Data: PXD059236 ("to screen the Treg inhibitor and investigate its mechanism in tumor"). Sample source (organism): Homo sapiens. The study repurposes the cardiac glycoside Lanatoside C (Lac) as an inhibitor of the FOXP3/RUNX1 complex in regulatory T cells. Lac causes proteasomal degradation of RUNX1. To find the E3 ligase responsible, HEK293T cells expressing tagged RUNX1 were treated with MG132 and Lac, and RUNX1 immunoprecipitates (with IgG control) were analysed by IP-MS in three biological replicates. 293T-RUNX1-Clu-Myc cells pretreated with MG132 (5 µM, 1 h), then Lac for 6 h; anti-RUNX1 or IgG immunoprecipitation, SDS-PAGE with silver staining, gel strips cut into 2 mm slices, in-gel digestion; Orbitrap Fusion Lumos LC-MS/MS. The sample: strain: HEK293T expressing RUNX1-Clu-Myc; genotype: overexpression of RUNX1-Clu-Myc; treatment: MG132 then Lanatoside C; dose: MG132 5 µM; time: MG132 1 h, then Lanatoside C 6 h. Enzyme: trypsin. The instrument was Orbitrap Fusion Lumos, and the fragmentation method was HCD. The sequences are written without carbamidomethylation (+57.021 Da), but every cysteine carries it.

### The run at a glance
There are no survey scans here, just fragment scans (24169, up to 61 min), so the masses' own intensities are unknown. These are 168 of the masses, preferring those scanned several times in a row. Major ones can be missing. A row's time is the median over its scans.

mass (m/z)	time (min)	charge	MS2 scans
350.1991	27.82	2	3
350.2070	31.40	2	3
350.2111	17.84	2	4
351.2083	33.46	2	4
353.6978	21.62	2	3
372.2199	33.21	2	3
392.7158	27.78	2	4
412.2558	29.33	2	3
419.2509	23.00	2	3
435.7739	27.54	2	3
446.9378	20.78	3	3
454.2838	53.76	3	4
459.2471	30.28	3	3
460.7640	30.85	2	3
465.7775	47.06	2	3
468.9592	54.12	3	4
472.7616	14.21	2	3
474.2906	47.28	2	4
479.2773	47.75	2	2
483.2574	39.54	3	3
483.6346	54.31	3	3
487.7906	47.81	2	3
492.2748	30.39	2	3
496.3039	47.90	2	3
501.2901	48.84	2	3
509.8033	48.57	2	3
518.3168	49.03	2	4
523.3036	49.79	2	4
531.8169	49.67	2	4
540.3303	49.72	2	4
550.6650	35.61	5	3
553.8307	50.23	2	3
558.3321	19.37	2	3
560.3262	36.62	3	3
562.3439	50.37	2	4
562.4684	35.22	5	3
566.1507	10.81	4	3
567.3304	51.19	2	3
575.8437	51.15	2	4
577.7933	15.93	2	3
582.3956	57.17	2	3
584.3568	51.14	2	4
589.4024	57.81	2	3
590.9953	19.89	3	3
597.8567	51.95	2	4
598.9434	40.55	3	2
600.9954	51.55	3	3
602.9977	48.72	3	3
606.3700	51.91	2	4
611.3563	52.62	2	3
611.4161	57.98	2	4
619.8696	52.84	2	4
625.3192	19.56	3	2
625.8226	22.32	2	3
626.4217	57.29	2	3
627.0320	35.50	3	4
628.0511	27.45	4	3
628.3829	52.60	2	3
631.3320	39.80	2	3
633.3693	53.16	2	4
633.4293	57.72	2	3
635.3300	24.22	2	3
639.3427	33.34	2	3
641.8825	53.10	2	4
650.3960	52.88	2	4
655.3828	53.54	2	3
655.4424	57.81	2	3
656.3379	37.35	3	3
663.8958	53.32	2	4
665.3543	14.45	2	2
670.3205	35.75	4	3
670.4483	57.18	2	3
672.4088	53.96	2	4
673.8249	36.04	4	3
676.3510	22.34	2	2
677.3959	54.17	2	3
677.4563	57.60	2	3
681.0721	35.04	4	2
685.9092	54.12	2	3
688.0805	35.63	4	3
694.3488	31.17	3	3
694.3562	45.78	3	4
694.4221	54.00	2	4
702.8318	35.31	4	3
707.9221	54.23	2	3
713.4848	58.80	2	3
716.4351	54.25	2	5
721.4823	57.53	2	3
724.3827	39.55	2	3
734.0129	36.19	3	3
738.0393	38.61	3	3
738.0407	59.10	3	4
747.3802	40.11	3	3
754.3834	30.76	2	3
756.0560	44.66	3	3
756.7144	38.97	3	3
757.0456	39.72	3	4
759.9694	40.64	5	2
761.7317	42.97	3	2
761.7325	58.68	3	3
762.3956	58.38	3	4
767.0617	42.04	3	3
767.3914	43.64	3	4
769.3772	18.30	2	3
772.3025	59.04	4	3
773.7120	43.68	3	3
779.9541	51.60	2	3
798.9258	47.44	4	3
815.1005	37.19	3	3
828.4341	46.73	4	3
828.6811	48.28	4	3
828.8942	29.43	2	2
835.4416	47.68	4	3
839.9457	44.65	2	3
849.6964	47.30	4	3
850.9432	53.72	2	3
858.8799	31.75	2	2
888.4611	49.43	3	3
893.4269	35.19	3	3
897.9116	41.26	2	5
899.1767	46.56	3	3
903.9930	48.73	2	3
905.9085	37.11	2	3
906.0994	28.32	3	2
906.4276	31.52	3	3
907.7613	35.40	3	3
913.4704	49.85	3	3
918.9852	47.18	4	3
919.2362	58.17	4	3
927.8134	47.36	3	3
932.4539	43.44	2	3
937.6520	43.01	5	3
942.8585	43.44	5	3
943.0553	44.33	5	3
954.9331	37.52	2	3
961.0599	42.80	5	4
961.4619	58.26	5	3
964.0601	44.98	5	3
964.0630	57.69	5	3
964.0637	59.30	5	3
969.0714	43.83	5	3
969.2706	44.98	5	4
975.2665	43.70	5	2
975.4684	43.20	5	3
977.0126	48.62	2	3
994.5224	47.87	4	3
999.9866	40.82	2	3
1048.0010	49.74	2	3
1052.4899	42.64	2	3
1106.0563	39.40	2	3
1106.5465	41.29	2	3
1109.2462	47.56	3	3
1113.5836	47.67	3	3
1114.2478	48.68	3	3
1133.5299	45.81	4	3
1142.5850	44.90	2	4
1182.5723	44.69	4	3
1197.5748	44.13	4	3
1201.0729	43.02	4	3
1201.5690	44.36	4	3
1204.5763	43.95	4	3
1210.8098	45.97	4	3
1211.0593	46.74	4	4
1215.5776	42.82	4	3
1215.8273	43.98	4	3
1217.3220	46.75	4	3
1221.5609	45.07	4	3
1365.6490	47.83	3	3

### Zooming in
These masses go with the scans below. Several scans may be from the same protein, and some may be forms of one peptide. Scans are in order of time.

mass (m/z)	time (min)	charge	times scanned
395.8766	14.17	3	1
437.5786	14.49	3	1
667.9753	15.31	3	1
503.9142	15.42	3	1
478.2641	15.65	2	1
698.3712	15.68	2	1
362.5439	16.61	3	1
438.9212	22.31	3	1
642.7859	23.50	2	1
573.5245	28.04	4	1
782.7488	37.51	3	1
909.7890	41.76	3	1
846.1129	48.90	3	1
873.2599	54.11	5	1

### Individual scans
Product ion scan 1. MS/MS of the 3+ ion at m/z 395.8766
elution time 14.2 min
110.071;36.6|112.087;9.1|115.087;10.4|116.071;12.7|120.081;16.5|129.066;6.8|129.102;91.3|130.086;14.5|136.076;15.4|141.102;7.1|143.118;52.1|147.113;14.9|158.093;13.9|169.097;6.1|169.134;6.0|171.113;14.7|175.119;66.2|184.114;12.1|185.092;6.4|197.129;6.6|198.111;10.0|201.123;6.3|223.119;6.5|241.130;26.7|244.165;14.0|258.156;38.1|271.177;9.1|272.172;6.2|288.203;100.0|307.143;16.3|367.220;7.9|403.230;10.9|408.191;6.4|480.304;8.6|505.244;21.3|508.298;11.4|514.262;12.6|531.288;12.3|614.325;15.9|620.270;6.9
First choice: TRHLM[Oxidation]QDLR
Conf.: 99%
Source protein: Ribosome biogenesis protein BRX1 homolog (BRIX1, Q8TDN6)
Marked peaks: 175.119 = y1; 288.203 = y2; 403.230 = y3; 531.288 = y4; 258.156 = b2; 198.111 = b3^2; 508.298 = b4; 158.093 = y1-NH3; 271.177 = y2-NH3; 514.262 = y4-NH3; 614.325 = y5-CH4SO; 241.130 = b2-NH3; 367.220 = a3; 480.304 = a4; 110.071 = imm. H; 112.087 = imm. R-NH3

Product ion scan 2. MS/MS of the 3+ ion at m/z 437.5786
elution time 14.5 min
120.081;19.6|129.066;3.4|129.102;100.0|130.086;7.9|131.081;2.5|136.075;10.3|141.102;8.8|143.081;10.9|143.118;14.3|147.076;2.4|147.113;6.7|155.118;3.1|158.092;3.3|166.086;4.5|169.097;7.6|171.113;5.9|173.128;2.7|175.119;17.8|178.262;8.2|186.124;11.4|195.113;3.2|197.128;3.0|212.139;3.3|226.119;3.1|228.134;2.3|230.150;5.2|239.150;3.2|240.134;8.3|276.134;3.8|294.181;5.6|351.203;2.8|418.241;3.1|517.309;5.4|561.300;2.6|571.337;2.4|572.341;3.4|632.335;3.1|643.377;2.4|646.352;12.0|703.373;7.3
First choice: none found

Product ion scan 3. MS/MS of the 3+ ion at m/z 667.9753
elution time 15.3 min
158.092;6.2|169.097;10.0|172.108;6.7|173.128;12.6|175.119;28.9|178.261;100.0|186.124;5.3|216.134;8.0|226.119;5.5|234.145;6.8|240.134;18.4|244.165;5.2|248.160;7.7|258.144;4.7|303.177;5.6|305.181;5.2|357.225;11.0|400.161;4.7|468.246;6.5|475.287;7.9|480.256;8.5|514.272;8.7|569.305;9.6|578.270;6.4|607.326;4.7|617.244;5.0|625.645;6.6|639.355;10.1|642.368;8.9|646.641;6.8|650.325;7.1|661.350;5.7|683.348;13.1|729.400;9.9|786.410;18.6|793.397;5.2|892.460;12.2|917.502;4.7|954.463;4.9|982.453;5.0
First choice: SIRPDNM[Oxidation]SEYSKQM[Oxidation]QR
Conf.: 90%
Source protein: Histone deacetylase 1 (HDAC1, Q13547) (or a close relative)
Marked peaks: 175.119 = y1; 303.177 = y2; 578.270 = y4; 793.397 = y6; 357.225 = b3; 569.305 = b5; 683.348 = b6; 158.092 = y1-NH3; 514.272 = y4-CH4SO; 642.368 = y5-CH4SO; 729.400 = y6-CH4SO; 892.460 = y7-CH4SO; 982.453 = b9-CH4SO; 173.128 = a2; 646.641 = parent-CH4SO^3

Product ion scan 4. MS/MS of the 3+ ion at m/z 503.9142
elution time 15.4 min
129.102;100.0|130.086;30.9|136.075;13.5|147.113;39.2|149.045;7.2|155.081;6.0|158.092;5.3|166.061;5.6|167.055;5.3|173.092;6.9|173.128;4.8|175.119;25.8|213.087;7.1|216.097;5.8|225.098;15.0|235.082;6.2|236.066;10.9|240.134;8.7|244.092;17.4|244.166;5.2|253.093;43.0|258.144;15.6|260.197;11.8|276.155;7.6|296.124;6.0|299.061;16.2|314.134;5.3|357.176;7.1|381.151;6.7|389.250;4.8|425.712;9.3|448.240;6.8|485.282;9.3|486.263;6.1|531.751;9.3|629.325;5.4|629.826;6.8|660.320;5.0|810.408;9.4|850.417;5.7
First choice: DHQLREAPDTAEK
Conf.: 99%
Source protein: Coiled-coil domain-containing protein 124 (CCDC124, Q96CT7)
Marked peaks: 147.113 = y1; 276.155 = y2; 448.240 = y4; 660.320 = y6; 629.325 = y11^2; 253.093 = b2; 381.151 = b3; 850.417 = b7; 425.712 = b7^2; 531.751 = b9^2; 129.102 = y1-H2O; 130.086 = y1-NH3; 258.144 = y2-H2O; 357.176 = y7-H2O^2; 235.082 = b2-H2O; 225.098 = a2; 155.081 = int(TA-H2O); 173.092 = int(TA); 213.087 = int(PD); 296.124 = int(PDT-H2O); 314.134 = int(PDT); 629.826 = y11^2+i

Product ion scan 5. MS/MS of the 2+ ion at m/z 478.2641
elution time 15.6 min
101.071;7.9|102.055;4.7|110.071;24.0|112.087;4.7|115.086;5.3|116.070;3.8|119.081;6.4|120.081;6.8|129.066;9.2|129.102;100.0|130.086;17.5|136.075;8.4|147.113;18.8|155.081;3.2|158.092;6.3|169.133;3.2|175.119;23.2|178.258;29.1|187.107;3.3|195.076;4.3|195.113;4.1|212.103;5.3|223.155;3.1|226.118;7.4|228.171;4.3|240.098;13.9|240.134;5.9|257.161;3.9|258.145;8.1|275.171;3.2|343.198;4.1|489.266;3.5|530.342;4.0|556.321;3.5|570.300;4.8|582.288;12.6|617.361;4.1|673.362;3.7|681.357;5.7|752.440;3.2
First choice: [Gln->pyro-Glu]-QQVKDVQK
Conf.: 99%
Source protein: Ribosome biogenesis protein BRX1 homolog (BRIX1, Q8TDN6)
Marked peaks: 147.113 = y1; 275.171 = y2; 489.266 = y4; 617.361 = y5; 240.098 = b2; 582.288 = b5; 681.357 = b6; 129.102 = y1-H2O; 130.086 = y1-NH3; 257.161 = y2-H2O; 258.145 = y2-NH3; 212.103 = a2; 343.198 = int(VKD); 101.071 = imm. Q

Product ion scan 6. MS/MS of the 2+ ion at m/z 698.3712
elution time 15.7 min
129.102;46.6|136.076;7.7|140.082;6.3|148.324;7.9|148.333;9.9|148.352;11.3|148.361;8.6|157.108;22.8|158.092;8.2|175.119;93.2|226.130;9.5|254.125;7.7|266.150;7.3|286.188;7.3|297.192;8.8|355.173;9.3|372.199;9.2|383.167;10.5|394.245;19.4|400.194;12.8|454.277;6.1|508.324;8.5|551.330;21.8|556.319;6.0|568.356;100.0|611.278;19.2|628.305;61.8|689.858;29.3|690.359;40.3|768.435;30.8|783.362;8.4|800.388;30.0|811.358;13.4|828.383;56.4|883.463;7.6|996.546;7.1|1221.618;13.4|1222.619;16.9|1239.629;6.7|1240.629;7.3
First choice: RNEIDAEPPAKR
Conf.: 99%
Source protein: Ribosome biogenesis protein BRX1 homolog (BRIX1, Q8TDN6)
Marked peaks: 175.119 = y1; 568.356 = y5; 768.435 = y7; 883.463 = y8; 996.546 = y9; 1239.629 = y11; 400.194 = b3; 628.305 = b5; 828.383 = b7; 1221.618 = b11; 157.108 = y1-H2O; 158.092 = y1-NH3; 286.188 = y2-NH3; 454.277 = y4-NH3; 551.330 = y5-NH3; 254.125 = b2-NH3; 383.167 = b3-NH3; 611.278 = b5-NH3; 811.358 = b7-NH3; 372.199 = a3; 800.388 = a7; 689.858 = parent-NH3^2; 266.150 = int(PPA); 297.192 = int(PAK); 394.245 = int(PPAK); 690.359 = parent-NH3^2+i; 1222.619 = b11+i; 1240.629 = y11+i

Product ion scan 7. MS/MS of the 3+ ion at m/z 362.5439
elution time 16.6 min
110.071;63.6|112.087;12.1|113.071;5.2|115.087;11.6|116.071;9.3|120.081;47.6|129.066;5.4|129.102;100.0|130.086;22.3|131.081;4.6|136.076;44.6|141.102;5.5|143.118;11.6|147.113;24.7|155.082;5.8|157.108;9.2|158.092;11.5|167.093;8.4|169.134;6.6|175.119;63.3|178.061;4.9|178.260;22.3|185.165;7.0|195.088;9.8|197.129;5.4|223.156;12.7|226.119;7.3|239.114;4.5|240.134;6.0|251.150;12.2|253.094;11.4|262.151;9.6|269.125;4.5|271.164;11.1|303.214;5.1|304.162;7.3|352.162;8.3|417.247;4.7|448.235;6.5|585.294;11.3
First choice: RRLDQLER
Conf.: 99%
Source protein: Coiled-coil domain-containing protein 124 (CCDC124, Q96CT7)
Marked peaks: 175.119 = y1; 304.162 = y2; 417.247 = y3; 157.108 = b2^2; 271.164 = b4^2; 158.092 = y1-NH3; 112.087 = imm. R-NH3

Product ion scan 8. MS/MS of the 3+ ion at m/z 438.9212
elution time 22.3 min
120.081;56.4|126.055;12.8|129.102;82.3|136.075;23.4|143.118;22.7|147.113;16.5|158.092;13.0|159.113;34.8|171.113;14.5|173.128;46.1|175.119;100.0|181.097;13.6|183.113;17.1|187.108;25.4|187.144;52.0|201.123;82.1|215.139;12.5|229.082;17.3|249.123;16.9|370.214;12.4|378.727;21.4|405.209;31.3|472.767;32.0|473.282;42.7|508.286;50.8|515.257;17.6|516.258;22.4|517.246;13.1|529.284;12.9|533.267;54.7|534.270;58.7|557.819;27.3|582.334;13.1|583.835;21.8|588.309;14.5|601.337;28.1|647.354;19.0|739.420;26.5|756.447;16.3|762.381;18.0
First choice: LSVASTPISQRR
Conf.: 99%
Source protein: Nucleolar and spindle-associated protein 1 (NUSAP1, Q9BXS6)
Marked peaks: 175.119 = y1; 756.447 = y6; 378.727 = y6^2; 472.767 = y8^2; 508.286 = y9^2; 557.819 = y10^2; 601.337 = y11^2; 201.123 = b2; 158.092 = y1-NH3; 529.284 = y4-NH3; 739.420 = y6-NH3; 370.214 = y6-NH3^2; 183.113 = b2-H2O; 173.128 = a2; 143.118 = int(VA-CO); 159.113 = int(SV-CO); 171.113 = int(VA); 187.108 = int(SV); 582.334 = int(PISQR)

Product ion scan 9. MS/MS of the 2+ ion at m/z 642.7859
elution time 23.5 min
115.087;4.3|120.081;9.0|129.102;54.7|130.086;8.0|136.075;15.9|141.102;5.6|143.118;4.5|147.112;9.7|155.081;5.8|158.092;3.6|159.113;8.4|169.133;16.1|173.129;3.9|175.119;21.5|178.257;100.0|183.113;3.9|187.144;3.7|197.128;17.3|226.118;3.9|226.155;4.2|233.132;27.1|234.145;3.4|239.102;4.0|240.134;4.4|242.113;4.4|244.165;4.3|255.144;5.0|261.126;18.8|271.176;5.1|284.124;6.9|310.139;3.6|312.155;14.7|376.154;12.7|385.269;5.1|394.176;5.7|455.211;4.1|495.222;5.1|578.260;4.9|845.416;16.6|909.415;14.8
First choice: M[Oxidation]LDPGLM[Oxidation]TCSK
Conf.: 99%
Source protein: CCAAT/enhancer-binding protein zeta (CEBPZ, Q03701)
Marked peaks: 147.112 = y1; 234.145 = y2; 394.176 = y3; 495.222 = y4; 909.415 = y8; 455.211 = y8^2; 261.126 = b2; 376.154 = b3; 129.102 = y1-H2O; 130.086 = y1-NH3; 578.260 = y5-CH4SO; 845.416 = y8-CH4SO; 197.128 = b2-CH4SO; 312.155 = b3-CH4SO; 233.132 = a2

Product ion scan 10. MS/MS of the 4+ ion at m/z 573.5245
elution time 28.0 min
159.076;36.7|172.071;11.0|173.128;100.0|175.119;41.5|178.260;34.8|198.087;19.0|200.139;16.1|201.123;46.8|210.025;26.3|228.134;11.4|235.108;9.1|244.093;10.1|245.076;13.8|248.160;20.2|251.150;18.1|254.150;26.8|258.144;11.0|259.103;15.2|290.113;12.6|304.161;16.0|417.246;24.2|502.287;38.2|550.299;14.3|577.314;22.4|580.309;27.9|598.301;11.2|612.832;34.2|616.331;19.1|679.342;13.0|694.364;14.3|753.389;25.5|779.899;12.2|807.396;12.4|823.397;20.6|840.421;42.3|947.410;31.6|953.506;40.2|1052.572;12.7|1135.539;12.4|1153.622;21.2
First choice: LHEAHFKEM[Oxidation]ESIDQYIER
Conf.: 90%
Source protein: Nucleolar and spindle-associated protein 1 (NUSAP1, Q9BXS6)
Marked peaks: 175.119 = y1; 304.161 = y2; 417.246 = y3; 580.309 = y4; 823.397 = y6; 251.150 = b2

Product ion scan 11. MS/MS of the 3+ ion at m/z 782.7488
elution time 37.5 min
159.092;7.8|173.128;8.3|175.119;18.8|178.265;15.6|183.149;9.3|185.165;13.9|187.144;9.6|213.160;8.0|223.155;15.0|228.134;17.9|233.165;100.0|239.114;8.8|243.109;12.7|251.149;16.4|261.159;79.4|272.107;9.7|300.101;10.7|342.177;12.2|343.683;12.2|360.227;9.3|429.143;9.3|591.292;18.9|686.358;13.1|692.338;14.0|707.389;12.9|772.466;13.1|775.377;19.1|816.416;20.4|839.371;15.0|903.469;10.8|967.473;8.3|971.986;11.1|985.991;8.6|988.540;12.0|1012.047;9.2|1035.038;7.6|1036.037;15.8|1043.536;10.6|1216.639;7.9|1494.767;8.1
First choice: FLVQNIHTLAELKM[Oxidation]TGNCLK
Conf.: 90%
Source protein: Ribosome biogenesis protein BRX1 homolog (BRIX1, Q8TDN6)
Marked peaks: 591.292 = y5; 692.338 = y6; 839.371 = y7; 967.473 = y8; 1494.767 = y13; 816.416 = y14^2; 1043.536 = y18^2; 261.159 = b2; 360.227 = b3; 775.377 = y7-CH4SO; 903.469 = y8-CH4SO; 1216.639 = y11-CH4SO; 233.165 = a2; 185.165 = int(LV-CO); 213.160 = int(LV); 223.155 = int(IH-CO); 228.134 = int(VQ); 239.114 = int(HT); 243.109 = int(QN); 251.149 = int(IH); 342.177 = int(VQN)

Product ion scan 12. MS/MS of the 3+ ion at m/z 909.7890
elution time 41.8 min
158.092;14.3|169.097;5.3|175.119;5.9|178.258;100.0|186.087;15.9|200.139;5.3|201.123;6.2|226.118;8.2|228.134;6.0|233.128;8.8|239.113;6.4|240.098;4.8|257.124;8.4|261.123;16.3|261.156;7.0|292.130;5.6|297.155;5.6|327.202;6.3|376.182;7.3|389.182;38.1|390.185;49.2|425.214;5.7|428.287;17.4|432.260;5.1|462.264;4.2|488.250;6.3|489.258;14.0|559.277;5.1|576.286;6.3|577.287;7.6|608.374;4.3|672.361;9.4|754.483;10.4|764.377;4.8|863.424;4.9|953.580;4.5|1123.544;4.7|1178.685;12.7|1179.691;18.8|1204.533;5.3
First choice: LGGTKQDYLM[Oxidation]LATLDENEEVIDGGK selected as M+2
Conf.: 90%
Source protein: CCAAT/enhancer-binding protein zeta (CEBPZ, Q03701)
Marked peaks: 261.156 = y3; 376.182 = y4; 1204.533 = y11; 228.134 = b3; 863.424 = b8; 1123.544 = b10; 200.139 = a3

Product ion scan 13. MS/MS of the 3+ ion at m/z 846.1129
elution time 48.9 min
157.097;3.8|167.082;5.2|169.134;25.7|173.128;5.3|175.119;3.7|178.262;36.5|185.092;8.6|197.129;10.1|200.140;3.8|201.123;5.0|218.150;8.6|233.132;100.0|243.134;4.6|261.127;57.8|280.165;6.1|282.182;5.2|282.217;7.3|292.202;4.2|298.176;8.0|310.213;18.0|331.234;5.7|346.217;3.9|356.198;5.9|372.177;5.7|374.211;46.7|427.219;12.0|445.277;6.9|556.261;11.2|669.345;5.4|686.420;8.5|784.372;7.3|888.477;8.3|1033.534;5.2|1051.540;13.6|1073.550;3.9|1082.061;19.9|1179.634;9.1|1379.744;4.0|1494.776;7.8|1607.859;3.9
First choice: M[Oxidation]IIPSLEELDSLKYSDLQNLAK
Conf.: 99%
Source protein: Nucleolar and spindle-associated protein 1 (NUSAP1, Q9BXS6)
Marked peaks: 218.150 = y2; 331.234 = y3; 445.277 = y4; 686.420 = y6; 888.477 = y8; 1051.540 = y9; 1179.634 = y10; 1379.744 = y12; 1494.776 = y13; 1607.859 = y14; 1033.534 = y18^2; 1082.061 = y19^2; 261.127 = b2; 374.211 = b3; 200.140 = y2-H2O; 201.123 = y2-NH3; 1073.550 = y19-NH3^2; 197.129 = b2-CH4SO; 310.213 = b3-CH4SO; 356.198 = b3-H2O; 233.132 = a2; 346.217 = a3; 157.097 = int(PS-CO); 167.082 = int(PS-H2O); 185.092 = int(PS); 243.134 = int(LE); 280.165 = int(IPS-H2O); 298.176 = int(IPS); 372.177 = int(LEE); 427.219 = int(PSLE); 556.261 = int(PSLEE); 669.345 = int(PSLEEL)

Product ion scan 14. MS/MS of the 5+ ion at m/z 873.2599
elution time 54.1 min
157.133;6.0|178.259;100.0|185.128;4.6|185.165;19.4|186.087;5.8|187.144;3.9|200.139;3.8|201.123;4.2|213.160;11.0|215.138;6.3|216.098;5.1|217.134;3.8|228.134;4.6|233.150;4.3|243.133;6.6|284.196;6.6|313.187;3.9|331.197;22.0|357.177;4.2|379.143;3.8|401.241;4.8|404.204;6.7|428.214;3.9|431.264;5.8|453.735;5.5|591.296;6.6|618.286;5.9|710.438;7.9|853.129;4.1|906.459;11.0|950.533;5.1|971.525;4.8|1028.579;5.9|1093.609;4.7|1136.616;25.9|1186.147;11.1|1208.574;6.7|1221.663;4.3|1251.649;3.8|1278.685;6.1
First choice: LVAFCPFASSQVALENANAVSEGVVHEDLRLLLETHLPSK selected as M+1
Conf.: 90%
Source protein: Nucleolar protein 56 (NOP56, O00567)
Marked peaks: 331.197 = y3; 228.134 = y6^3; 710.438 = y12^2; 950.533 = y16^2; 1028.579 = y18^2; 1136.616 = y20^2; 1186.147 = y21^2; 1221.663 = y22^2; 1278.685 = y23^2; 213.160 = b2; 284.196 = b3; 431.264 = b4; 591.296 = b5; 906.459 = b8; 1208.574 = b11; 313.187 = y3-H2O; 185.165 = a2; 157.133 = int(AL-CO); 185.128 = int(AL); 186.087 = int(NA); 215.138 = int(LE-CO); 216.098 = int(SQ); 243.133 = int(LE); 357.177 = int(LEN); 379.143 = int(AFC); 428.214 = int(ALEN); 618.286 = int(PFASSQ)

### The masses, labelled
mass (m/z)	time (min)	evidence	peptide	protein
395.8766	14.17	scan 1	TRHLM[Oxidation]QDLR	BRIX1
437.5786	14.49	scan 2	unassigned	-
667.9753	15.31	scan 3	SIRPDNM[Oxidation]SEYSKQM[Oxidation]QR	HDAC1 (or a close relative)
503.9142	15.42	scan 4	DHQLREAPDTAEK	CCDC124
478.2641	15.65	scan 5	[Gln->pyro-Glu]-QQVKDVQK	BRIX1
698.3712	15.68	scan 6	RNEIDAEPPAKR	BRIX1
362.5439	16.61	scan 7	RRLDQLER	CCDC124
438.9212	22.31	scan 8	LSVASTPISQRR	NUSAP1
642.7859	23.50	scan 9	M[Oxidation]LDPGLM[Oxidation]TCSK	CEBPZ
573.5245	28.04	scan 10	LHEAHFKEM[Oxidation]ESIDQYIER	NUSAP1
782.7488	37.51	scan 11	FLVQNIHTLAELKM[Oxidation]TGNCLK	BRIX1
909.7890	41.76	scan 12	LGGTKQDYLM[Oxidation]LATLDENEEVIDGGK selected as M+2	CEBPZ
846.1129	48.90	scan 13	M[Oxidation]IIPSLEELDSLKYSDLQNLAK	NUSAP1
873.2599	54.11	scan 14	LVAFCPFASSQVALENANAVSEGVVHEDLRLLLETHLPSK selected as M+1	NOP56

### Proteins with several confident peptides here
- Scans 1, 5, 6 and 11: 4 peptides of Ribosome biogenesis protein BRX1 homolog (BRIX1, Q8TDN6). These scans cover residues 21-32, 74-82, 141-160 and 281-288 of its 353 residues.
- Scans 4 and 7: 2 peptides of Coiled-coil domain-containing protein 124 (CCDC124, Q96CT7). These scans cover residues 59-66 and 107-119 of its 223 residues.
- Scans 8, 10 and 13: 3 peptides of Nucleolar and spindle-associated protein 1 (NUSAP1, Q9BXS6). These scans cover residues 1-22, 188-205 and 239-250 of its 441 residues.
- Scans 9 and 12: 2 peptides of CCAAT/enhancer-binding protein zeta (CEBPZ, Q03701). These scans cover residues 48-72 and 552-562 of its 1054 residues.